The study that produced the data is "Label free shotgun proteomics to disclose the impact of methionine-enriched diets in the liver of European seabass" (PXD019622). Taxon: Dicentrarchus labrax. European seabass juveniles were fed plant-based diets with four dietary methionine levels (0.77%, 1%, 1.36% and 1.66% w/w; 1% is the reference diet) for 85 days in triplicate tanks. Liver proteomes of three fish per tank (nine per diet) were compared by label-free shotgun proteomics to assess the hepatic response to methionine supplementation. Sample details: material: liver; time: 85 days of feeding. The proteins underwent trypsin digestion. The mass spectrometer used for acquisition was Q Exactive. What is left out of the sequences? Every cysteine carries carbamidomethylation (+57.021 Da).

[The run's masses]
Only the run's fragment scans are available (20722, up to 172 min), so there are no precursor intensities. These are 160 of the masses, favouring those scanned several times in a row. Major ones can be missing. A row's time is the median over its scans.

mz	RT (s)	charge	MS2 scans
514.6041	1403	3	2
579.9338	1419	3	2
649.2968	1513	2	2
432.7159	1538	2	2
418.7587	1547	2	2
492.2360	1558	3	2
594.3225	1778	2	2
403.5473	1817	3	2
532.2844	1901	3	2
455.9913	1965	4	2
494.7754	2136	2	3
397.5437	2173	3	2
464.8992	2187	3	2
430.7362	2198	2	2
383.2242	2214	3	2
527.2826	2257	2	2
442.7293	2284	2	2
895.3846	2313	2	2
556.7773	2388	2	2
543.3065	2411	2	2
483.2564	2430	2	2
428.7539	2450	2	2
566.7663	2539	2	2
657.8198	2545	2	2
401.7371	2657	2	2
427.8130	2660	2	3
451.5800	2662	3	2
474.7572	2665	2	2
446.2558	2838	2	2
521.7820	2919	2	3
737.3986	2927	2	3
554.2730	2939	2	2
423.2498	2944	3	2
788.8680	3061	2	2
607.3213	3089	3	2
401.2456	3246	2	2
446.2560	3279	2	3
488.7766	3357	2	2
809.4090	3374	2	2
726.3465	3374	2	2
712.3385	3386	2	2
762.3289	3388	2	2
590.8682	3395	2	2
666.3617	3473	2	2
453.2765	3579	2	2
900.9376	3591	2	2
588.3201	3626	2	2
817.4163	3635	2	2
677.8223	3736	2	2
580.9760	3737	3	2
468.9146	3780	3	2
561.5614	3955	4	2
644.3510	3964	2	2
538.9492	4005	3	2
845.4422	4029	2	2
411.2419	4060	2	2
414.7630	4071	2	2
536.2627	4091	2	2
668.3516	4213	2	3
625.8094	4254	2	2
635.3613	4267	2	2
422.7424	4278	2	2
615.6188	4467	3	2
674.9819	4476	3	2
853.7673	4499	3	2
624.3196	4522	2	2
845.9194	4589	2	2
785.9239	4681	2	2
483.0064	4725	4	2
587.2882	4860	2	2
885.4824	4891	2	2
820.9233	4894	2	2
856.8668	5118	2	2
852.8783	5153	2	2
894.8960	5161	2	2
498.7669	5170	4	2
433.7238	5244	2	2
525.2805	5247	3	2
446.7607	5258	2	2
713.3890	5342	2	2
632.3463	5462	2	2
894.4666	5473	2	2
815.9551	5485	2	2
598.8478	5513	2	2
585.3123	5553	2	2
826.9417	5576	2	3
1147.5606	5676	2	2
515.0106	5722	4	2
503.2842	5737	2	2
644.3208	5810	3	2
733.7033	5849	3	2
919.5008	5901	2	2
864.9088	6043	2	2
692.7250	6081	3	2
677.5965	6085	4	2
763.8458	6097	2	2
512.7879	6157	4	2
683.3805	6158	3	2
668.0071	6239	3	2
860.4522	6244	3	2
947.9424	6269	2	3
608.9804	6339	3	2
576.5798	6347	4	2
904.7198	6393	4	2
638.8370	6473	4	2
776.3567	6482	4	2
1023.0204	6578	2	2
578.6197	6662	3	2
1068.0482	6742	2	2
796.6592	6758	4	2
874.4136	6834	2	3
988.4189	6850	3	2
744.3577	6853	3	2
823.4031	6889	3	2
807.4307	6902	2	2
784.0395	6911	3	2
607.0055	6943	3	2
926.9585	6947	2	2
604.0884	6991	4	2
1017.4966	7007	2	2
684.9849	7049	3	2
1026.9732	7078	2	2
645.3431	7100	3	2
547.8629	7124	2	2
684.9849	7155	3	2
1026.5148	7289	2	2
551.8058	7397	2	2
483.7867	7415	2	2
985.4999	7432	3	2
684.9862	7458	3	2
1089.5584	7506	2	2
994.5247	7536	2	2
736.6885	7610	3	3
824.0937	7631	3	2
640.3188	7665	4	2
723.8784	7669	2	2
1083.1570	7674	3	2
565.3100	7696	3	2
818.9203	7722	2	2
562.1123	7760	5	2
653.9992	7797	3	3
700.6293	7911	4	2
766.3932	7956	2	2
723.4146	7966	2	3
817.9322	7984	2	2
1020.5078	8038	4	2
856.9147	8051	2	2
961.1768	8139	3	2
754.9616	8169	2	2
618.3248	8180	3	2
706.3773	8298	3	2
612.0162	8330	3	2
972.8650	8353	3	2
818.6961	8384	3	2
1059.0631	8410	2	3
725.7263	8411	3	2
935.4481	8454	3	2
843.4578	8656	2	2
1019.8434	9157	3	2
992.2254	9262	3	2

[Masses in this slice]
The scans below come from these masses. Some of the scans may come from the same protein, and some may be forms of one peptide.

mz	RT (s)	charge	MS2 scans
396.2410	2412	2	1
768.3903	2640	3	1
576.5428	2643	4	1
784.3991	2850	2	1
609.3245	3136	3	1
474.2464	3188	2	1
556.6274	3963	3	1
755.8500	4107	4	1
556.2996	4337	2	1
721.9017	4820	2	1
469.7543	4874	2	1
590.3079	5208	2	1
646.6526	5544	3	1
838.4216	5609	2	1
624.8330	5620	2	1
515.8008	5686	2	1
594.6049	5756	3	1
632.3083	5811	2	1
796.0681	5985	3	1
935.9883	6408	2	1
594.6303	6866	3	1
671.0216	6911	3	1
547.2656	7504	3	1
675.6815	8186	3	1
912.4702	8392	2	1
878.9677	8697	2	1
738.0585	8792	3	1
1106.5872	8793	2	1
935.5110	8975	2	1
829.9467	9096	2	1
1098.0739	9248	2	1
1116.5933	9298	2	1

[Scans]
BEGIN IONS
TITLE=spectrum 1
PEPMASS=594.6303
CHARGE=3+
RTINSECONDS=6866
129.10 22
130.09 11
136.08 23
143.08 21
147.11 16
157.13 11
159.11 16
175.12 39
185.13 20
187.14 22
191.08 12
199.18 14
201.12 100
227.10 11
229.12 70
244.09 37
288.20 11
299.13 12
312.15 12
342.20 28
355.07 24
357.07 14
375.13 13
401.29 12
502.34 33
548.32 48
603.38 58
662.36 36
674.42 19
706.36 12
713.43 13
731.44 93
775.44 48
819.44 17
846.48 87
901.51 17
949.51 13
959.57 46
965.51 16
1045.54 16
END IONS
Sequence: no reliable match

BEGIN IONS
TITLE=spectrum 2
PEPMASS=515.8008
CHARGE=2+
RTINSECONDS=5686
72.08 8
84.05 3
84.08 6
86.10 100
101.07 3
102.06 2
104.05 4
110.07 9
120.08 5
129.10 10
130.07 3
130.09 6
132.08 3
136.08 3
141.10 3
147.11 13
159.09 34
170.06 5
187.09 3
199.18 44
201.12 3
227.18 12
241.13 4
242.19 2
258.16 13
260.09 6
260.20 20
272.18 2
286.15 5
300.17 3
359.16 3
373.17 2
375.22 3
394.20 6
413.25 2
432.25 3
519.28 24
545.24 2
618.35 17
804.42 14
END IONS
Sequence: LLWVSGDLK, probability 99%
Protein: ornithine carbamoyltransferase (A0A8P4GFH9)
Assignments: 72.08 (imm(V)); 84.08 (imm(K-NH3)); 86.10 (imm(L/I)); 129.10 (y1-H2O); 130.09 (y1-NH3); 147.11 (y1); 159.09 (imm(W)); 199.18 (a2); 227.18 (b2); 242.19 (y2-H2O); 258.16 (int(WV-CO)); 260.09 (int(SGD)); 260.20 (y2); 272.18 (int(LW-CO)); 286.15 (int(WV)); 300.17 (int(LW)); 359.16 (int(VSGD)); 373.17 (int(SGDL)); 375.22 (y3); 394.20 (y7-NH3²⁺); 413.25 (b3); 432.25 (y4); 519.28 (y5); 618.35 (y6); 804.42 (y7)

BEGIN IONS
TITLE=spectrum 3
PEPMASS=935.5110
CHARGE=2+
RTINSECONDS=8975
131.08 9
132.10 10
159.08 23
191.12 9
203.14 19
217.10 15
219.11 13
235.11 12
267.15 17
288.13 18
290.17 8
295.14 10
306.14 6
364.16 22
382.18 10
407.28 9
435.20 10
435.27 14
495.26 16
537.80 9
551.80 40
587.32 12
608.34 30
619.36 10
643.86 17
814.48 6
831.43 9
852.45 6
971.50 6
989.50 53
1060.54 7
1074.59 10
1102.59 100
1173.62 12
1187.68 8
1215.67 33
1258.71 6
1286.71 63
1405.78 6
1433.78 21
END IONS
Sequence: LLAHPSPDTGLLAFFSAL, probability 99%
Protein: Isochorismatase domain containing 2 (A0A8C4DFE2)
Assignments: 131.08 (int(TG-CO)); 132.10 (y1); 159.08 (int(TG)); 191.12 (int(AF-CO)); 203.14 (y2); 217.10 (int(FS-H2O)); 219.11 (int(AF)); 235.11 (int(FS)); 267.15 (int(FF-CO)); 288.13 (int(FSA-H2O)); 290.17 (y3); 295.14 (int(FF)); 306.14 (int(FSA)); 364.16 (int(FFS-H2O)); 382.18 (int(FFS)); 407.28 (a4); 435.27 (b4); 495.26 (b10²⁺); 551.80 (b11²⁺); 608.34 (b12²⁺); 619.36 (b6); 643.86 (b13²⁺); 831.43 (b8); 971.50 (b10-H2O); 989.50 (b10); 1074.59 (a11); 1102.59 (b11); 1187.68 (a12); 1215.67 (b12); 1258.71 (a13); 1286.71 (b13); 1405.78 (a14); 1433.78 (b14)

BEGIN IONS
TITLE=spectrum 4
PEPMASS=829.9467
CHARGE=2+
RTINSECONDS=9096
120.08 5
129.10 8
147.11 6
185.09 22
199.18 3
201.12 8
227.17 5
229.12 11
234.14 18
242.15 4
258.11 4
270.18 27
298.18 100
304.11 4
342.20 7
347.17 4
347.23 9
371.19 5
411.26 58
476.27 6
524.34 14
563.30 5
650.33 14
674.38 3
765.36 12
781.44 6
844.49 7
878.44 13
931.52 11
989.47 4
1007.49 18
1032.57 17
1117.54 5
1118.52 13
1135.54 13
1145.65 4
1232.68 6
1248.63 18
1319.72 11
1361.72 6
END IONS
Sequence: (ac)-AALLLQELDSSEISK, probability 99%
Protein: Nucleoprotein TPR (tprb, A0A8C4IXG9)
Assignments: 129.10 (y1-H2O); 147.11 (y1); 185.09 (b2); 199.18 (int(LL-CO)); 201.12 (int(IS)); 227.17 (int(LL)); 229.12 (int(LD)); 234.14 (y2); 242.15 (int(LQ)); 258.11 (int(QE)); 270.18 (a3); 298.18 (b3); 304.11 (int(SSE)); 347.23 (y3); 371.19 (int(LQE)); 411.26 (b4); 476.27 (y4); 524.34 (b5); 563.30 (y5); 650.33 (y6); 765.36 (y7); 781.44 (b7); 878.44 (y8); 989.47 (y9-H2O); 1007.49 (y9); 1117.54 (y10-H2O); 1118.52 (y10-NH3); 1135.54 (y10); 1248.63 (y11); 1361.72 (y12)

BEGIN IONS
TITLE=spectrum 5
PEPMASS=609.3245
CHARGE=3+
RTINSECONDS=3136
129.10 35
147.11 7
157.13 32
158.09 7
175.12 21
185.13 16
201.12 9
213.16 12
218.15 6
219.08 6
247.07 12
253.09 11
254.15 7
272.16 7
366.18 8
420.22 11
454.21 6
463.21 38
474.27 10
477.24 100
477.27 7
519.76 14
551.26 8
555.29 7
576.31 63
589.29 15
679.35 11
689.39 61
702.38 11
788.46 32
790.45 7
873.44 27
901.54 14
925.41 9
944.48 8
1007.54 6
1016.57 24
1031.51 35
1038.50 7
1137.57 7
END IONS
Sequence: MDKGQIHDIVLVGGSTR, probability 99%
Protein: Heat shock protein 8 (A0A8P4KLS4)
Assignments: 158.09 (y1-NH3); 175.12 (y1); 213.16 (int(IV)); 219.08 (a2); 247.07 (b2); 253.09 (int(HD)); 366.18 (int(IHD)); 420.22 (y4); 454.21 (b8-H2O²⁺); 463.21 (b8²⁺); 477.24 (y5); 519.76 (b9²⁺); 576.31 (y6); 689.39 (y7); 788.46 (y8); 790.45 (y15²⁺); 901.54 (y9); 925.41 (b8); 1016.57 (y10); 1038.50 (b9); 1137.57 (b10)

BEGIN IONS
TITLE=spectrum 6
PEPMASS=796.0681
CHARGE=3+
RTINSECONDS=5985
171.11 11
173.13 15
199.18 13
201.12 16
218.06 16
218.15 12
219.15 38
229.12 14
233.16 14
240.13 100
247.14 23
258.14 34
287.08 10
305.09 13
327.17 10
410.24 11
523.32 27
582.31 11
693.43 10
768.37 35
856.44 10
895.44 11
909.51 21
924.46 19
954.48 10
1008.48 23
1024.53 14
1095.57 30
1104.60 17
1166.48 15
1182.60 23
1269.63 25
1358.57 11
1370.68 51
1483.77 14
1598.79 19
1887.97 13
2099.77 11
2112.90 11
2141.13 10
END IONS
Sequence: GSLLGCSIDITSSADSEAVTFKK, probability 99%
Protein: Calpain-1 catalytic subunit (capn1, A0A8C4HFM4)
Assignments: 171.11 (int(LG)); 173.13 (int(SL-CO)); 201.12 (int(SL)); 218.06 (int(GC)); 229.12 (int(ID)); 240.13 (b3-H2O); 258.14 (b3); 287.08 (int(GCS-H2O)); 305.09 (int(GCS)); 410.24 (b5-H2O); 523.32 (y4); 693.43 (y6); 856.44 (y16²⁺); 909.51 (y8); 1008.48 (y19²⁺); 1024.53 (y9); 1095.57 (y10); 1182.60 (y11); 1269.63 (y12); 1370.68 (y13); 1483.77 (y14); 1598.79 (y15)

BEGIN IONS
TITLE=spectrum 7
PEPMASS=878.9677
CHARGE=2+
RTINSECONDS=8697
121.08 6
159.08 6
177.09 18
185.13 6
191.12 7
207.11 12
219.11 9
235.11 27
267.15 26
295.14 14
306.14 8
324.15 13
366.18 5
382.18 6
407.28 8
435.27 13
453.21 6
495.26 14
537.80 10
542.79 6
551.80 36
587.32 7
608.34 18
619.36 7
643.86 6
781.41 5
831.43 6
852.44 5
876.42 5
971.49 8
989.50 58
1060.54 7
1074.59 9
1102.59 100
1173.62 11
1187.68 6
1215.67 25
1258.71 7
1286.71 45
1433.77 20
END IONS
Relative to scan 3, this peptide measures about 113.09 Da lighter. Shared peaks include that scan's b10²⁺, b11, b11²⁺, b12, b12²⁺, b13, b13²⁺ and b14. Shifted by that mass: scan 3's y3 to 177.09 (y2 here).
Sequence: LLAHPSPDTGLLAFFSA, probability 99%
Protein: Isochorismatase domain containing 2 (A0A8C4DFE2)
Assignments: 159.08 (y2-H2O); 177.09 (y2); 185.13 (int(LA)); 191.12 (int(AF-CO)); 207.11 (int(FS-CO)); 219.11 (int(AF)); 235.11 (int(FS)); 267.15 (int(FF-CO)); 295.14 (int(FF)); 306.14 (y3-H2O); 324.15 (y3); 366.18 (int(AFF)); 382.18 (int(FFS)); 407.28 (a4); 435.27 (b4); 453.21 (y4-H2O); 495.26 (b10²⁺); 542.79 (b11-H2O²⁺); 551.80 (b11²⁺); 608.34 (b12²⁺); 619.36 (b6); 643.86 (b13²⁺); 831.43 (b8); 971.49 (b10-H2O); 989.50 (b10); 1074.59 (a11); 1102.59 (b11); 1187.68 (a12); 1215.67 (b12); 1258.71 (a13); 1286.71 (b13); 1433.77 (b14)

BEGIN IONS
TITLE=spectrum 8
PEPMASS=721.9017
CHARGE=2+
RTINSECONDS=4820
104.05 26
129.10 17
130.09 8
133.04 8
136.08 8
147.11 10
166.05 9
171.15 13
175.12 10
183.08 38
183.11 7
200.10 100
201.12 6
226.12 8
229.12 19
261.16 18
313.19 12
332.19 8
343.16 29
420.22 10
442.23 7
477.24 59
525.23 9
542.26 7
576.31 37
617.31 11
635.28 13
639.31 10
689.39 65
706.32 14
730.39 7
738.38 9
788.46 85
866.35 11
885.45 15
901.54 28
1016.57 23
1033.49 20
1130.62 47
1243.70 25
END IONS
Sequence: AQINDIVLVGGSTR, probability 99%
Protein: a variant or close relative of Heat shock protein 8 (A0A8P4KLS4)
Assignments: 175.12 (y1); 183.08 (b2-NH3); 200.10 (b2); 201.12 (int(DI-CO)); 229.12 (int(DI)); 313.19 (b3); 343.16 (int(IND)); 420.22 (y4); 442.23 (int(NDIV)); 477.24 (y5); 525.23 (b5-NH3); 542.26 (b5); 576.31 (y6); 689.39 (y7); 788.46 (y8); 901.54 (y9); 1016.57 (y10); 1130.62 (y11); 1243.70 (y12)

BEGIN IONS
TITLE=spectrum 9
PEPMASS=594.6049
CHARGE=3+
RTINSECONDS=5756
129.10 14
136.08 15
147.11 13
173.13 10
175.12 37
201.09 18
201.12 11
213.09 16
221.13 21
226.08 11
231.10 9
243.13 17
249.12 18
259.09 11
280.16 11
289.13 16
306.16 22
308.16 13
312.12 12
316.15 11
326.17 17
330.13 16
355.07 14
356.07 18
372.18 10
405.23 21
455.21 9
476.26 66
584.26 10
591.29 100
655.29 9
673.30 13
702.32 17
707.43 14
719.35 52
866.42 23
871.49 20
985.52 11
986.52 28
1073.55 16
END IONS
Sequence: ETLEEAENFQDAVMR, probability 99%
Protein: N-acylethanolamine-hydrolyzing acid amidase (NAAA, E6ZFN9)
Assignments: 175.12 (y1); 201.09 (int(EA)); 213.09 (b2-H2O); 231.10 (b2); 243.13 (int(LE)); 259.09 (int(EE)); 289.13 (y2-NH3); 306.16 (y2); 312.12 (int(EEA-H2O)); 326.17 (b3-H2O); 330.13 (int(EEA)); 372.18 (int(LEE)); 405.23 (y3); 455.21 (b4-H2O); 476.26 (y4); 584.26 (b5-H2O); 591.29 (y5); 655.29 (y11²⁺); 673.30 (b6); 702.32 (y6-NH3); 719.35 (y6); 866.42 (y7)

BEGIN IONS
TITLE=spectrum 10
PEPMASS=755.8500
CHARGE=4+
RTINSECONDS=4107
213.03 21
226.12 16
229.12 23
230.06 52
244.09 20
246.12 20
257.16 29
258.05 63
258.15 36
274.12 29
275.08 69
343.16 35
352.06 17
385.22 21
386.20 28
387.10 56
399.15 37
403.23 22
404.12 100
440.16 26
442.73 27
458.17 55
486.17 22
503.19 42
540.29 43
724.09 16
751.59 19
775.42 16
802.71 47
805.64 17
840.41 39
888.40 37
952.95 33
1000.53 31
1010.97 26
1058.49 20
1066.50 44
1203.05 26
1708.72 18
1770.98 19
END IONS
Sequence: CNEVISWLDKNQTAERDEYEHQQK, probability 90%
Protein: Heat shock protein 8 (A0A8P4KLS4)
Assignments: 229.12 (int(EV)); 244.09 (int(NE)); 246.12 (int(SW-CO)); 257.16 (y2-H2O); 258.05 (b2-NH3); 258.15 (y2-NH3); 274.12 (int(SW)); 275.08 (b2); 343.16 (int(NEV)); 385.22 (y3-H2O); 386.20 (y3-NH3); 387.10 (b3-NH3); 403.23 (y3); 404.12 (b3); 486.17 (b4-NH3); 503.19 (b4); 540.29 (y4); 751.59 (precursor-NH3⁴⁺); 888.40 (y14²⁺); 1066.50 (y17²⁺); 1203.05 (y19²⁺)

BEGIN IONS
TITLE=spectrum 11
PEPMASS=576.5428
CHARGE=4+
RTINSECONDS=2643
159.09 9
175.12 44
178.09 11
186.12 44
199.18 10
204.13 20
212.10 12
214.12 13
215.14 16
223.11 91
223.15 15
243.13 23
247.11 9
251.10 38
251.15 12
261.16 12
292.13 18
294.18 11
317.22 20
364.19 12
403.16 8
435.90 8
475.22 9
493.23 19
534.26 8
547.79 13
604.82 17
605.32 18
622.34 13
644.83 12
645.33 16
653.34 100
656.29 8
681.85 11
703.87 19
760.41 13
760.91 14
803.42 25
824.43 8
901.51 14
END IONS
Sequence: SYIEYQITPNTTNRPVNHR, probability 99%
Protein: Sorting nexin (snx9b, A0A8C4GTW9)
Assignments: 175.12 (y1); 186.12 (int(VN-CO)); 212.10 (int(PN)); 214.12 (int(VN)); 215.14 (int(IT)); 223.11 (a2); 243.13 (int(IE)); 251.10 (b2); 292.13 (int(YQ)); 364.19 (b3); 435.90 (y11³⁺); 475.22 (b4-H2O); 493.23 (b4); 534.26 (int(IEYQ)); 547.79 (y9²⁺); 604.82 (y10²⁺); 605.32 (y5-NH3); 622.34 (y5); 644.83 (y11-NH3²⁺); 645.33 (y11-NH3²⁺ 13C); 653.34 (y11²⁺); 656.29 (b5); 703.87 (y12²⁺); 760.41 (y13²⁺); 760.91 (y13²⁺ 13C); 824.43 (y14²⁺)

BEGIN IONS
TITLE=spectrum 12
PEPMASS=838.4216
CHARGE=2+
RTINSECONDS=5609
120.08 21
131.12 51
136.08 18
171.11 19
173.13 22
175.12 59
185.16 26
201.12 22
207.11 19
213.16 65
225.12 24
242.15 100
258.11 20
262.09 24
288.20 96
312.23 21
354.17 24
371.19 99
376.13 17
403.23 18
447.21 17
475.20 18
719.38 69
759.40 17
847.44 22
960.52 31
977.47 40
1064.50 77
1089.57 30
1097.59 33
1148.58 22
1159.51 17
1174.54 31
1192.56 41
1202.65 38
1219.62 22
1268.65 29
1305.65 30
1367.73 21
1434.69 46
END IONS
Sequence: LQELQSSMDQLDLR, probability 99%
Protein: Utrophin (utrn, A0A8C4ESG3)
Assignments: 175.12 (y1); 225.12 (b2-NH3); 242.15 (b2); 258.11 (int(QE)); 288.20 (y2); 354.17 (b3-NH3); 371.19 (b3); 403.23 (y3); 759.40 (y6); 977.47 (y8); 1064.50 (y9); 1174.54 (y10-H2O); 1192.56 (y10); 1305.65 (y11); 1434.69 (y12)

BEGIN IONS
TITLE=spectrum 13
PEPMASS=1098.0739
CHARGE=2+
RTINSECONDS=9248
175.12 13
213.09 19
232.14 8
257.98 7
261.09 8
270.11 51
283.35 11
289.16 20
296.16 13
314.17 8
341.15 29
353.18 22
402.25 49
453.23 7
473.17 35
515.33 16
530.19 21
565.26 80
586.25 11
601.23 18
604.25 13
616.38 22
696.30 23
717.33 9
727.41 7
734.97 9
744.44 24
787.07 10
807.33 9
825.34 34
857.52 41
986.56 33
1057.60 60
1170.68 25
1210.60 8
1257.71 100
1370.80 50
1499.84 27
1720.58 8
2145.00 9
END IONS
Sequence: (pyro)-QLAGPDMEISLAELQTILNR, probability 99%
Protein: Calpain-1 catalytic subunit (capn1, A0A8C4HFM4)
Assignments: 175.12 (y1); 213.09 (int(PD)); 261.09 (int(ME)); 270.11 (int(GPD)); 289.16 (y2); 296.16 (b3); 314.17 (int(LAE)); 341.15 (int(AGPD)); 353.18 (b4); 402.25 (y3); 473.17 (int(PDME)); 515.33 (y4); 565.26 (b6); 586.25 (int(PDMEI)); 616.38 (y5); 696.30 (b7); 727.41 (y6-NH3); 744.44 (y6); 807.33 (b8-H2O); 825.34 (b8); 857.52 (y7); 986.56 (y8); 1057.60 (y9); 1170.68 (y10); 1257.71 (y11); 1370.80 (y12); 1499.84 (y13)

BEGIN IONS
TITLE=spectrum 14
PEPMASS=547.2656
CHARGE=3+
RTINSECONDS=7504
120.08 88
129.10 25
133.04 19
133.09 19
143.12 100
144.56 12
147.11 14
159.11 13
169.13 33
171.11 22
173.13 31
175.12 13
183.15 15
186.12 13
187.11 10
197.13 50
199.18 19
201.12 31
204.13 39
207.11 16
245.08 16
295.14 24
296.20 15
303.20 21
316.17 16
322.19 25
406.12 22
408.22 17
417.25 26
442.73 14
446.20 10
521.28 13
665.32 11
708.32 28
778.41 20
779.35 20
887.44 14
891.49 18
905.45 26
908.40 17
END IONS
Sequence: GIFSVLDEACMNVGK, probability 99%
Protein: Unconventional myosin-Id (A0A8C4ICI5)
Assignments: 120.08 (imm(F)); 129.10 (y1-H2O); 133.04 (imm(C(cam))); 143.12 (a2); 147.11 (y1); 171.11 (b2); 186.12 (y2-H2O); 187.11 (y2-NH3); 204.13 (y2); 245.08 (int(DE)); 303.20 (y3); 406.12 (int(CMN)); 417.25 (y4); 708.32 (y6); 779.35 (y7); 908.40 (y8)

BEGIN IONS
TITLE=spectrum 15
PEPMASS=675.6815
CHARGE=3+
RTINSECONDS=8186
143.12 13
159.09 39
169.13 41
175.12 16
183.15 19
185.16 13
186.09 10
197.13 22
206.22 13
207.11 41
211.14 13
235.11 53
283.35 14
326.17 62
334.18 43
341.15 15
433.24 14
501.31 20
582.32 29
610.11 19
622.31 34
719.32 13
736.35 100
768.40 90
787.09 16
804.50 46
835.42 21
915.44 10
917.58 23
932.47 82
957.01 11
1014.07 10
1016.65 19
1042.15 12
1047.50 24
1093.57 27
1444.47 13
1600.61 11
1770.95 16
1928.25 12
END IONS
Sequence: KGPADIWPLDPVNGGWFR, probability 90%
Protein: N-acylethanolamine-hydrolyzing acid amidase (NAAA, E6ZFN9)
Assignments: 159.09 (imm(W)); 169.13 (int(PV-CO)); 175.12 (y1); 183.15 (int(PL-CO)); 197.13 (int(PV)); 211.14 (int(PL)); 326.17 (int(PLD)); 341.15 (int(GPAD)); 582.32 (b6); 622.31 (y5); 719.32 (y6-NH3); 736.35 (y6); 768.40 (b7); 835.42 (y7); 915.44 (y8-NH3); 932.47 (y8); 1047.50 (y9); 1093.57 (b10)

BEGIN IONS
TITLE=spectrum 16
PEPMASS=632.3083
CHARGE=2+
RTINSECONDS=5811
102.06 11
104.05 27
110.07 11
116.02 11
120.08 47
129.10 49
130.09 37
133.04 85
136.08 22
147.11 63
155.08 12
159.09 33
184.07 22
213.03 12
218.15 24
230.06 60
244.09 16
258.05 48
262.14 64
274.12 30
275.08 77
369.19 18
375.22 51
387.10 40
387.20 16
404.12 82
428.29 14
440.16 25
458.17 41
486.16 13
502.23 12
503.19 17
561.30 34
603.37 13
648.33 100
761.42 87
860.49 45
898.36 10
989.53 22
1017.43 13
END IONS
Against scan 10, the neutral mass is about 1756.77 Da lighter. Shared peaks include scan 10's b2, b3 and b4.
Sequence: CNEVISWLDK, probability 99%
Protein: Heat shock protein 8 (A0A8P4KLS4)
Assignments: 102.06 (imm(E)); 129.10 (y1-H2O); 130.09 (y1-NH3); 133.04 (a1); 147.11 (y1); 159.09 (imm(W)); 244.09 (int(NE)); 258.05 (b2-NH3); 262.14 (y2); 274.12 (int(SW)); 275.08 (b2); 369.19 (int(ISW-H2O)); 375.22 (y3); 387.10 (b3-NH3); 387.20 (int(ISW)); 404.12 (b3); 486.16 (b4-NH3); 502.23 (int(SWLD)); 503.19 (b4); 561.30 (y4); 648.33 (y5); 761.42 (y6); 860.49 (y7); 989.53 (y8)

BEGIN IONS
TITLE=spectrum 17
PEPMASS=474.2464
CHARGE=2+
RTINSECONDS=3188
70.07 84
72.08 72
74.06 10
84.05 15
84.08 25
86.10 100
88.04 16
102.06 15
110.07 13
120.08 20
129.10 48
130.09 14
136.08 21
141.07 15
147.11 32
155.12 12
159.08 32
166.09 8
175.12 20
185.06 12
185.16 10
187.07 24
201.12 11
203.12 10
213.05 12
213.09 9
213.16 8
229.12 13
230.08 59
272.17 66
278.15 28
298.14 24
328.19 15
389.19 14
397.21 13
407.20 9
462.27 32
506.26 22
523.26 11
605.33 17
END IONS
Sequence: DNIVVEMK, probability 99%
Protein: Melanoma cell adhesion molecule b (mcamb, A0A8P4GM32)
Assignments: 72.08 (imm(V)); 84.05 (imm(E-H2O)); 84.08 (imm(K-NH3)); 86.10 (imm(L/I)); 88.04 (a1); 102.06 (imm(E)); 129.10 (y1-H2O); 130.09 (y1-NH3); 147.11 (y1); 213.05 (b2-NH3); 230.08 (b2); 278.15 (y2); 328.19 (int(VVE)); 389.19 (y3-H2O); 407.20 (y3); 506.26 (y4); 605.33 (y5)

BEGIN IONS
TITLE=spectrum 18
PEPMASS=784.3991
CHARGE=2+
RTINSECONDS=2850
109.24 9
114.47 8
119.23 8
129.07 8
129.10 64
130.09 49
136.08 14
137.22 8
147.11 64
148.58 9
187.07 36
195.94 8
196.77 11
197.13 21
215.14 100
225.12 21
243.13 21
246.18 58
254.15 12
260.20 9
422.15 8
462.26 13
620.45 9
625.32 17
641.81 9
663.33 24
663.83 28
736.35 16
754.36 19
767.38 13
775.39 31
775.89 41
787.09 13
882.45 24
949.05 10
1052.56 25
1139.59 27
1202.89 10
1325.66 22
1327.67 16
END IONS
Sequence: ELGESGLKEYSEVK, probability 99%
Protein: Aldehyde dehydrogenase 1 family, member A2 (A0A8C4GT73)
Assignments: 129.10 (y1-H2O); 130.09 (y1-NH3); 136.08 (imm(Y)); 147.11 (y1); 187.07 (int(GE)); 215.14 (a2); 225.12 (b2-H2O); 243.13 (b2); 246.18 (y2); 462.26 (y4); 625.32 (y5); 663.33 (y12²⁺); 663.83 (y12²⁺ 13C); 736.35 (y6-H2O); 754.36 (y6); 775.39 (precursor-H2O²⁺); 775.89 (precursor-H2O²⁺ 13C); 882.45 (y7); 1052.56 (y9); 1139.59 (y10); 1325.66 (y12)

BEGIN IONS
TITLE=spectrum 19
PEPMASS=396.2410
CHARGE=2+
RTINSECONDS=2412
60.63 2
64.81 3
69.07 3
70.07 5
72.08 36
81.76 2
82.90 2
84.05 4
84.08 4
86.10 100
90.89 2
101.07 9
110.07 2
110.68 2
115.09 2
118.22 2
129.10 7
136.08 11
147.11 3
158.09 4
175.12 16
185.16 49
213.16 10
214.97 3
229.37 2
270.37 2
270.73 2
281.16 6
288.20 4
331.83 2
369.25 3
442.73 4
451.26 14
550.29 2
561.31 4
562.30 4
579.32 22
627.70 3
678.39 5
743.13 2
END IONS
Sequence: LVSFGLR, probability 90%
Protein: Protein-glutamine gamma-glutamyltransferase 2 (LOC127377335, A0A8C4ER17)
Assignments: 72.08 (imm(V)); 86.10 (imm(L/I)); 158.09 (y1-NH3); 175.12 (y1); 185.16 (a2); 213.16 (b2); 281.16 (y5-H2O²⁺); 288.20 (y2); 561.31 (y5-H2O); 562.30 (y5-NH3); 579.32 (y5); 678.39 (y6)

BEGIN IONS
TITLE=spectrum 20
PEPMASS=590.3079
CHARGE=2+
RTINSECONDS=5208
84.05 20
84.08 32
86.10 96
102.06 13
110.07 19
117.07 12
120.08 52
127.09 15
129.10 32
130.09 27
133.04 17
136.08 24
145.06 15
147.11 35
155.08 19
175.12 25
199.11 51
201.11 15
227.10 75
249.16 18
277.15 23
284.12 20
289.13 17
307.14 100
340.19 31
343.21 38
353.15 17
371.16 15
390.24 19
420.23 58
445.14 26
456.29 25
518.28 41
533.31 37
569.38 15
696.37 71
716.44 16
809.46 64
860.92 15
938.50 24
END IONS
Sequence: SGPELYLLCK, probability 99%
Protein: Sorting nexin (snx9b, A0A8C4GTW9)
Assignments: 84.05 (imm(E-H2O)); 84.08 (imm(K-NH3)); 86.10 (imm(L/I)); 102.06 (imm(E)); 117.07 (a2); 127.09 (int(GP-CO)); 129.10 (y1-H2O); 130.09 (y1-NH3); 133.04 (imm(C(cam))); 136.08 (imm(Y)); 145.06 (b2); 147.11 (y1); 155.08 (int(GP)); 199.11 (int(PE-CO)); 227.10 (int(PE)); 249.16 (int(LY-CO)); 277.15 (int(LY)); 284.12 (int(GPE)); 289.13 (y2-H2O); 307.14 (y2); 340.19 (int(PEL)); 353.15 (b4-H2O); 371.16 (b4); 390.24 (int(LYL)); 420.23 (y3); 518.28 (y8²⁺); 533.31 (y4); 696.37 (y5); 809.46 (y6); 938.50 (y7)

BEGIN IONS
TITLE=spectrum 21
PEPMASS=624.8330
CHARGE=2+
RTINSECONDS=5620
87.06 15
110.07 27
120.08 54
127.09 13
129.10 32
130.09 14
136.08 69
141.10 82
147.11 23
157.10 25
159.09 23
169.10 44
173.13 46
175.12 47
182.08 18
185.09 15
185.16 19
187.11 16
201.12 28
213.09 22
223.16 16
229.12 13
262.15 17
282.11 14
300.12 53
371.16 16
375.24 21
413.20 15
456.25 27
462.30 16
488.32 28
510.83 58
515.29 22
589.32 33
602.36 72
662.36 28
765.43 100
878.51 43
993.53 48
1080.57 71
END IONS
Sequence: APSDLYNIISR, probability 99%
Protein: Calpain-1 catalytic subunit (capn1, A0A8C4HFM4)
Assignments: 87.06 (imm(N)); 136.08 (imm(Y)); 141.10 (a2); 157.10 (int(PS-CO)); 169.10 (b2); 173.13 (int(IS-CO)); 175.12 (y1); 185.09 (int(PS)); 201.12 (int(IS)); 229.12 (int(DL)); 262.15 (y2); 282.11 (int(PSD-H2O)); 300.12 (int(PSD)); 371.16 (b4); 375.24 (y3); 413.20 (int(PSDL)); 488.32 (y4); 589.32 (y10²⁺); 602.36 (y5); 765.43 (y6); 878.51 (y7); 993.53 (y8); 1080.57 (y9)

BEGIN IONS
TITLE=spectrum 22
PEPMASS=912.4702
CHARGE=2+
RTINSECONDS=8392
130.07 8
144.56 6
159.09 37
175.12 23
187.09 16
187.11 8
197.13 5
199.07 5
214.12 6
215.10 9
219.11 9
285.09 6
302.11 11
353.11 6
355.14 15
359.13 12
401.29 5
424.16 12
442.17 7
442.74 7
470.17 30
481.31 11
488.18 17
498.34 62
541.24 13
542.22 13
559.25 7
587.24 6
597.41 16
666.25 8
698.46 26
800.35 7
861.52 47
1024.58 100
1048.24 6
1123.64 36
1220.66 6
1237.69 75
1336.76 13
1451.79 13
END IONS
Sequence: EGWDVNVYYTVPLIR, probability 99%
Protein: Nipsnap homolog 1 (C. elegans) (A0A8C4F6L0)
Assignments: 159.09 (imm(W)); 175.12 (y1); 187.11 (int(DV-CO)); 197.13 (int(VP)); 214.12 (int(VN)); 215.10 (int(DV)); 302.11 (int(WD)); 355.14 (b3-H2O); 359.13 (int(GWD)); 401.29 (y3); 470.17 (b4-H2O); 481.31 (y4-NH3); 488.18 (b4); 498.34 (y4); 559.25 (a5); 587.24 (b5); 597.41 (y5); 698.46 (y6); 800.35 (b7); 861.52 (y7); 1024.58 (y8); 1123.64 (y9); 1220.66 (y10-NH3); 1237.69 (y10); 1336.76 (y11); 1451.79 (y12)

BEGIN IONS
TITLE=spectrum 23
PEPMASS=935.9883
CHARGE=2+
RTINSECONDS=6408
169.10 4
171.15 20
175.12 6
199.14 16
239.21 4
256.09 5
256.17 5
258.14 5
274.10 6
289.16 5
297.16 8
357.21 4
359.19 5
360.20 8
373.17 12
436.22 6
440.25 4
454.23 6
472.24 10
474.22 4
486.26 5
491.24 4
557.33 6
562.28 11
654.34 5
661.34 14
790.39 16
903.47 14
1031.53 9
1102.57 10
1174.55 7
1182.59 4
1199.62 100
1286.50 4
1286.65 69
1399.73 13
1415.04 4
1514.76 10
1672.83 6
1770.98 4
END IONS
Sequence: VVGTDISPAQLEVAMANR, probability 99%
Protein: Si:ch211-93g23.2 (A0A8C4IUB3)
Assignments: 169.10 (int(PA)); 171.15 (a2); 175.12 (y1); 199.14 (b2); 256.09 (int(GTD-H2O)); 256.17 (b3); 258.14 (int(VGT)); 274.10 (int(GTD)); 289.16 (y2); 297.16 (int(PAQ)); 357.21 (b4); 360.20 (y3); 373.17 (int(VGTD)); 454.23 (b5-H2O); 472.24 (b5); 474.22 (y4-NH3); 491.24 (y4); 562.28 (y5); 654.34 (b7-H2O); 661.34 (y6); 790.39 (y7); 903.47 (y8); 1031.53 (y9); 1102.57 (y10); 1182.59 (y11-NH3); 1199.62 (y11); 1286.65 (y12); 1399.73 (y13); 1514.76 (y14); 1672.83 (y16)

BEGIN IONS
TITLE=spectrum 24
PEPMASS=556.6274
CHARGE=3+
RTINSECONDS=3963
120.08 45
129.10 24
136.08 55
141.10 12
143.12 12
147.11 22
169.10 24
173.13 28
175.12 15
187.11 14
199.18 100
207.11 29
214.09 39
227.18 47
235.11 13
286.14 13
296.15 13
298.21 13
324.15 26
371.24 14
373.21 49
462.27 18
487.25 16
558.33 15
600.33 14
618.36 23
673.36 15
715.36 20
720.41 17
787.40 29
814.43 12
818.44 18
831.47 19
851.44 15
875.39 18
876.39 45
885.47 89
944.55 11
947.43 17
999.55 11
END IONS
Sequence: HWPFTVINDASRPK, probability 90%
Protein: a variant or close relative of Heat shock protein 8 (A0A8P4KLS4)
Assignments: 120.08 (imm(F)); 129.10 (y1-H2O); 147.11 (y1); 296.15 (a2); 324.15 (b2); 558.33 (y5); 673.36 (y6); 787.40 (y7); 999.55 (y9)

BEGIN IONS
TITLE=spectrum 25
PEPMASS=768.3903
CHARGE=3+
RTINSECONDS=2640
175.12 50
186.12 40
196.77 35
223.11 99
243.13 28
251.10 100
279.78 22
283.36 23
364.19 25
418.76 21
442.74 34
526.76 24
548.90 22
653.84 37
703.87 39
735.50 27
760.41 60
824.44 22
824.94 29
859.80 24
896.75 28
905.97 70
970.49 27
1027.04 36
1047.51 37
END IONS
Same neutral mass as scan 11, at another charge and at about the same time. Recurring here: scan 11's b2, b3, y1, y12²⁺, y13²⁺ and y14²⁺.
Sequence: SYIEYQITPNTTNRPVNHR, probability 90%
Protein: Sorting nexin (snx9b, A0A8C4GTW9)
Assignments: 175.12 (y1); 223.11 (a2); 243.13 (int(IE)); 251.10 (b2); 364.19 (b3); 703.87 (y12²⁺); 760.41 (y13²⁺); 824.44 (y14²⁺); 824.94 (y14²⁺ 13C); 905.97 (y15²⁺); 970.49 (y16²⁺); 1027.04 (y17²⁺)

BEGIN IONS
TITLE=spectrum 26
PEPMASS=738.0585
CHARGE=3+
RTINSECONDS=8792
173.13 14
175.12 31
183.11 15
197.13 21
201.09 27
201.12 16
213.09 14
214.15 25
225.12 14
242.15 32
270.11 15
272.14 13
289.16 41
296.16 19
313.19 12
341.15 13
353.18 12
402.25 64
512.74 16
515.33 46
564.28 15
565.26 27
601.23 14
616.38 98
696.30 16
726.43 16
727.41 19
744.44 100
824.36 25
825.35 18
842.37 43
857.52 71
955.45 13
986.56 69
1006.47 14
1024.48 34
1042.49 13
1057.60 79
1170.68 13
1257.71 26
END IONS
Relative to scan 13, this peptide measures about 17.02 Da heavier. The peaks in common include that scan's y4, y5, y6, y7, y8, y9, y10 and y11. Shifted by that mass: scan 13's b3 to 313.19, b8 to 842.37.
Sequence: QLAGPDMEISLAELQTILNR, probability 99%
Protein: Calpain-1 catalytic subunit (capn1, A0A8C4HFM4)
Assignments: 173.13 (int(IS-CO)); 175.12 (y1); 183.11 (int(IS-H2O)); 201.09 (int(AE)); 201.12 (int(IS)); 213.09 (int(PD)); 214.15 (a2); 225.12 (b2-NH3); 242.15 (b2); 270.11 (int(GPD)); 272.14 (y2-NH3); 289.16 (y2); 296.16 (b3-NH3); 313.19 (b3); 341.15 (int(AGPD)); 353.18 (b4-NH3); 402.25 (y3); 515.33 (y4); 564.28 (b6-H2O); 565.26 (b6-NH3); 616.38 (y5); 696.30 (b7-NH3); 726.43 (y6-H2O); 727.41 (y6-NH3); 744.44 (y6); 824.36 (b8-H2O); 842.37 (b8); 857.52 (y7); 955.45 (b9); 986.56 (y8); 1024.48 (b10-H2O); 1042.49 (b10); 1057.60 (y9); 1170.68 (y10); 1257.71 (y11)

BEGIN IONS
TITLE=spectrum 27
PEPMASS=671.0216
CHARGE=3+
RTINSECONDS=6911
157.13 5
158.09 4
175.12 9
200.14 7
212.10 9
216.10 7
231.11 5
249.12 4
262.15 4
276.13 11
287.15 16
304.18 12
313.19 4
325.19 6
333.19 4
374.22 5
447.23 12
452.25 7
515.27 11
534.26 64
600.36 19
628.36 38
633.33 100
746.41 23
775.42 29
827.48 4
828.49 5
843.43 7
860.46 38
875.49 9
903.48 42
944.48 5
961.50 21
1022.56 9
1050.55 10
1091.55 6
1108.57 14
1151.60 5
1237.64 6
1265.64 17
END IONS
Sequence: FRPNIFQFTNIVSNASR, probability 99%
Protein: Isochorismatase domain containing 2 (A0A8C4DFE2)
Assignments: 158.09 (y1-NH3); 175.12 (y1); 212.10 (int(PN)); 216.10 (int(TN)); 231.11 (int(FT-H2O)); 249.12 (int(FT)); 262.15 (y2); 276.13 (int(FQ)); 287.15 (b2-NH3); 304.18 (b2); 325.19 (int(PNI)); 333.19 (y3); 447.23 (y4); 452.25 (b7²⁺); 515.27 (b4); 534.26 (y5); 600.36 (a5); 628.36 (b5); 633.33 (y6); 746.41 (y7); 775.42 (b6); 843.43 (y8-NH3); 860.46 (y8); 875.49 (a7); 903.48 (b7); 944.48 (y9-NH3); 961.50 (y9); 1022.56 (a8); 1050.55 (b8); 1091.55 (y10-NH3); 1108.57 (y10); 1151.60 (b9); 1237.64 (a10); 1265.64 (b10)

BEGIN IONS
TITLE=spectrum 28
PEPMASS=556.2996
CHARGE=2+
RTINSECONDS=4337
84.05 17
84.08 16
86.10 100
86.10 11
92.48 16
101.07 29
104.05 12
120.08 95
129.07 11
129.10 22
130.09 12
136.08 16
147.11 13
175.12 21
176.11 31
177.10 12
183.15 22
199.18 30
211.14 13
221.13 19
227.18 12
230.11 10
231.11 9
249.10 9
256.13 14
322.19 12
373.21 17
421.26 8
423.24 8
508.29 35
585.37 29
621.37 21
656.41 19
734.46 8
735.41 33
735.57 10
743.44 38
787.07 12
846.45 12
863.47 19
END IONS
Sequence: FTQNLSVFR, probability 99%
Protein: Exportin 7 (A0A8C4DZ46)
Assignments: 84.05 (imm(Q-NH3)); 86.10 (imm(L/I)); 101.07 (imm(Q)); 120.08 (imm(F)); 175.12 (y1); 221.13 (a2); 230.11 (int(TQ)); 231.11 (b2-H2O); 322.19 (y2); 421.26 (y3); 423.24 (y7-H2O²⁺); 508.29 (y4); 621.37 (y5); 735.41 (y6); 846.45 (y7-NH3); 863.47 (y7)
Likely interfering peptide: TGPLSAPILSR/2 at m/z 556.33, with 256.13 (b3); 585.37 (y5); 656.41 (y6); 743.44 (y7)

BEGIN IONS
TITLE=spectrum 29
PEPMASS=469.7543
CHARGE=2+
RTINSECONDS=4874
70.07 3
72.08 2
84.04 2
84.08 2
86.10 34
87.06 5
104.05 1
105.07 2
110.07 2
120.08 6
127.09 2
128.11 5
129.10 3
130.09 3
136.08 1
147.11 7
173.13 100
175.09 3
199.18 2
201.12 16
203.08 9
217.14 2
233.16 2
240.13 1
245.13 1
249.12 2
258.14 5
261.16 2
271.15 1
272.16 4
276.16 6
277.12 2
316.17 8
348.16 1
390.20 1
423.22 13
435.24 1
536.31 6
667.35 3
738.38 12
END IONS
Sequence: SIAMIFEK, probability 99%
Protein: ornithine carbamoyltransferase (A0A8P4GFH9)
Assignments: 84.04 (imm(E-H2O)); 84.08 (imm(K-NH3)); 86.10 (imm(L/I)); 104.05 (imm(M)); 120.08 (imm(F)); 129.10 (y1-H2O); 130.09 (y1-NH3); 147.11 (y1); 173.13 (a2); 175.09 (int(AM-CO)); 201.12 (b2); 203.08 (int(AM)); 217.14 (int(MI-CO)); 233.16 (int(IF-CO)); 245.13 (int(MI)); 249.12 (int(FE-CO)); 258.14 (y2-H2O); 261.16 (int(IF)); 272.16 (b3); 276.16 (y2); 277.12 (int(FE)); 316.17 (int(IAM)); 390.20 (int(IFE)); 423.22 (y3); 536.31 (y4); 667.35 (y5); 738.38 (y6)

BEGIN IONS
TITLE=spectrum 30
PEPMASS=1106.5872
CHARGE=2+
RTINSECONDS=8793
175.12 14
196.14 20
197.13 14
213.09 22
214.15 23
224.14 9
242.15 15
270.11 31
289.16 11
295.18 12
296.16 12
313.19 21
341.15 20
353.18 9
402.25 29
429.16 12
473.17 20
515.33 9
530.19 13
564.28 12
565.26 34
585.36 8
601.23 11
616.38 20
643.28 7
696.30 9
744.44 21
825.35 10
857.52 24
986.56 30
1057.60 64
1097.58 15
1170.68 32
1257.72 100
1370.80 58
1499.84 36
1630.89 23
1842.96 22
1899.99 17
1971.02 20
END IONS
The same neutral mass as scan 26, at another charge and at about the same time. Shared peaks include that scan's y4, y5, y6, y7, y8, y9, y10 and y11.
Sequence: QLAGPDMEISLAELQTILNR, probability 99%
Protein: Calpain-1 catalytic subunit (capn1, A0A8C4HFM4)
Assignments: 175.12 (y1); 213.09 (int(PD)); 214.15 (a2); 224.14 (b2-H2O); 242.15 (b2); 270.11 (int(GPD)); 289.16 (y2); 295.18 (b3-H2O); 296.16 (b3-NH3); 313.19 (b3); 341.15 (int(AGPD)); 353.18 (b4-NH3); 402.25 (y3); 473.17 (int(PDME)); 515.33 (y4); 564.28 (b6-H2O); 565.26 (b6-NH3); 616.38 (y5); 696.30 (b7-NH3); 744.44 (y6); 825.35 (b8-NH3); 857.52 (y7); 986.56 (y8); 1057.60 (y9); 1097.58 (precursor-H2O²⁺); 1170.68 (y10); 1257.72 (y11); 1370.80 (y12); 1499.84 (y13); 1630.89 (y14); 1842.96 (y16); 1899.99 (y17); 1971.02 (y18)

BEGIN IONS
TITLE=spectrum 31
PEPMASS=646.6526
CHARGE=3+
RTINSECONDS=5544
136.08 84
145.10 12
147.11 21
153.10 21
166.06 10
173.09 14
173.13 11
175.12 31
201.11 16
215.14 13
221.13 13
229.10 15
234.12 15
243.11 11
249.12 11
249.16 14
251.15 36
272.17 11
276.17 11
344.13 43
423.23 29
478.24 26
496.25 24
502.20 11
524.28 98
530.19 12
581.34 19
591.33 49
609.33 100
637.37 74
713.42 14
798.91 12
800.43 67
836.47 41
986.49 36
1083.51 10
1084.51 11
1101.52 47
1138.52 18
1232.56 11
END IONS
Sequence: IHGTSIPMDGEYLTFTR, probability 99%
Protein: Aldehyde dehydrogenase 1 family, member A2 (A0A8C4GT73)
Assignments: 136.08 (imm(Y)); 175.12 (y1); 201.11 (int(PM-CO)); 215.14 (int(LT)); 221.13 (int(TF-CO)); 229.10 (int(PM)); 249.12 (int(TF)); 251.15 (b2); 276.17 (y2); 344.13 (int(PMD)); 423.23 (y3); 478.24 (b5-H2O); 496.25 (b5); 524.28 (y4); 530.19 (int(PMDGE)); 581.34 (a6); 591.33 (b6-H2O); 609.33 (b6); 637.37 (y5); 800.43 (y6); 986.49 (y8); 1083.51 (y9-H2O); 1084.51 (y9-H2O 13C); 1101.52 (y9); 1138.52 (b11); 1232.56 (y10)

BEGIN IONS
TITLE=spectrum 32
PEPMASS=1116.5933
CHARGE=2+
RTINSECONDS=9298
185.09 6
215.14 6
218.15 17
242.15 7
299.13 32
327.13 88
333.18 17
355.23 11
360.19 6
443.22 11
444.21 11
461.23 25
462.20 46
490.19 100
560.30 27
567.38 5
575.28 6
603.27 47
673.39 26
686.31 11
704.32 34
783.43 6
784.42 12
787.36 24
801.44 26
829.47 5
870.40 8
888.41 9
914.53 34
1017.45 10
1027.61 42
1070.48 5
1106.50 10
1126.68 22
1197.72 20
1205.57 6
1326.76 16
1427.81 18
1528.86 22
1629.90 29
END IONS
Sequence: (pyro)-QSGAYLTTTEAVLLQLVQDAK, probability 99%
Protein: Isochorismatase domain containing 2 (A0A8C4DFE2)
Assignments: 215.14 (int(LT)); 218.15 (y2); 242.15 (int(LQ)); 299.13 (a4); 327.13 (b4); 333.18 (y3); 355.23 (int(LLQ)); 443.22 (y4-H2O); 444.21 (y4-NH3); 461.23 (y4); 462.20 (a5); 490.19 (b5); 560.30 (y5); 575.28 (a6); 603.27 (b6); 673.39 (y6); 686.31 (b7-H2O); 704.32 (b7); 783.43 (y7-H2O); 784.42 (y7-NH3); 787.36 (b8-H2O); 801.44 (y7); 888.41 (b9-H2O); 914.53 (y8); 1017.45 (b10-H2O); 1027.61 (y9); 1106.50 (b11); 1126.68 (y10); 1197.72 (y11); 1205.57 (b12); 1326.76 (y12); 1427.81 (y13); 1528.86 (y14); 1629.90 (y15)

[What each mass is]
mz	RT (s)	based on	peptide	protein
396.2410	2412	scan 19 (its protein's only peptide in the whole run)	LVSFGLR	Protein-glutamine gamma-glutamyltransferase 2 (A0A8C4ER17) (rests on one peptide)
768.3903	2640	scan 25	SYIEYQITPNTTNRPVNHR	snx9b
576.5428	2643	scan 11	SYIEYQITPNTTNRPVNHR	snx9b
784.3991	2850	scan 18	ELGESGLKEYSEVK	Aldehyde dehydrogenase 1 family, member A2 (A0A8C4GT73)
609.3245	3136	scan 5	MDKGQIHDIVLVGGSTR	Heat shock protein 8 (A0A8P4KLS4)
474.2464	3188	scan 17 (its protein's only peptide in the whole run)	DNIVVEMK	mcamb (rests on one peptide)
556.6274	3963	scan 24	HWPFTVINDASRPK	a variant or close relative of Heat shock protein 8 (A0A8P4KLS4)
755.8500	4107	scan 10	CNEVISWLDKNQTAERDEYEHQQK	Heat shock protein 8 (A0A8P4KLS4)
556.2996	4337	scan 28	FTQNLSVFR	Exportin 7 (A0A8C4DZ46)
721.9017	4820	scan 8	AQINDIVLVGGSTR	a variant or close relative of Heat shock protein 8 (A0A8P4KLS4)
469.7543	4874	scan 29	SIAMIFEK	ornithine carbamoyltransferase (A0A8P4GFH9)
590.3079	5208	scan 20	SGPELYLLCK	snx9b
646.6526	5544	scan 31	IHGTSIPMDGEYLTFTR	Aldehyde dehydrogenase 1 family, member A2 (A0A8C4GT73)
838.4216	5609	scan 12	LQELQSSMDQLDLR	utrn
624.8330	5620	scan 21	APSDLYNIISR	capn1
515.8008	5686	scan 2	LLWVSGDLK	ornithine carbamoyltransferase (A0A8P4GFH9)
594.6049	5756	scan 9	ETLEEAENFQDAVMR	NAAA
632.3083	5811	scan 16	CNEVISWLDK	Heat shock protein 8 (A0A8P4KLS4)
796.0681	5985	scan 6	GSLLGCSIDITSSADSEAVTFKK	capn1
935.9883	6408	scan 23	VVGTDISPAQLEVAMANR	Si:ch211-93g23.2 (A0A8C4IUB3)
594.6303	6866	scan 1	unlabelled	-
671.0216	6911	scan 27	FRPNIFQFTNIVSNASR	Isochorismatase domain containing 2 (A0A8C4DFE2)
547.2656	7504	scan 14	GIFSVLDEACMNVGK	Unconventional myosin-Id (A0A8C4ICI5)
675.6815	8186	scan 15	KGPADIWPLDPVNGGWFR	NAAA
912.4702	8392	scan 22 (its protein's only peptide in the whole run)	EGWDVNVYYTVPLIR	Nipsnap homolog 1 (C. elegans) (A0A8C4F6L0) (rests on one peptide)
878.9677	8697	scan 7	LLAHPSPDTGLLAFFSA	Isochorismatase domain containing 2 (A0A8C4DFE2)
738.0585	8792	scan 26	QLAGPDMEISLAELQTILNR	capn1
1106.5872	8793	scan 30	QLAGPDMEISLAELQTILNR	capn1
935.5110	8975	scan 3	LLAHPSPDTGLLAFFSAL	Isochorismatase domain containing 2 (A0A8C4DFE2)
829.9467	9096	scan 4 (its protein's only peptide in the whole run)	(ac)-AALLLQELDSSEISK	tprb (rests on one peptide)
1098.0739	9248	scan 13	(pyro)-QLAGPDMEISLAELQTILNR	capn1
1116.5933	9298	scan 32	(pyro)-QSGAYLTTTEAVLLQLVQDAK	Isochorismatase domain containing 2 (A0A8C4DFE2)

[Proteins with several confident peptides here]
- Scans 2 and 29: 2 peptides of ornithine carbamoyltransferase (A0A8P4GFH9). These scans cover residues 30-38 and 55-62 of its 328 residues.
- Scans 3, 7, 27 and 32: 4 peptides of Isochorismatase domain containing 2 (A0A8C4DFE2). These scans cover residues 43-59, 170-190 and 200-217 of its 217 residues.
- Scans 5, 8, 10, 16 and 24: 5 peptides of Heat shock protein 8 (A0A8P4KLS4) or of its close relatives.
- Scans 6, 13, 21, 26 and 30: 3 peptides of Calpain-1 catalytic subunit (capn1, A0A8C4HFM4). These scans cover residues 226-236, 241-263 and 546-565 of its 748 residues.
- Scans 9 and 15: 2 peptides of N-acylethanolamine-hydrolyzing acid amidase (NAAA, E6ZFN9). These scans cover residues 211-225 and 255-272 of its 368 residues.
- Scans 11, 20 and 25: 2 peptides of Sorting nexin (snx9b, A0A8C4GTW9). These scans cover residues 248-257 and 302-320 of its 629 residues.
- Scans 18 and 31: 2 peptides of Aldehyde dehydrogenase 1 family, member A2 (A0A8C4GT73). These scans cover residues 185-201 and 522-535 of its 546 residues.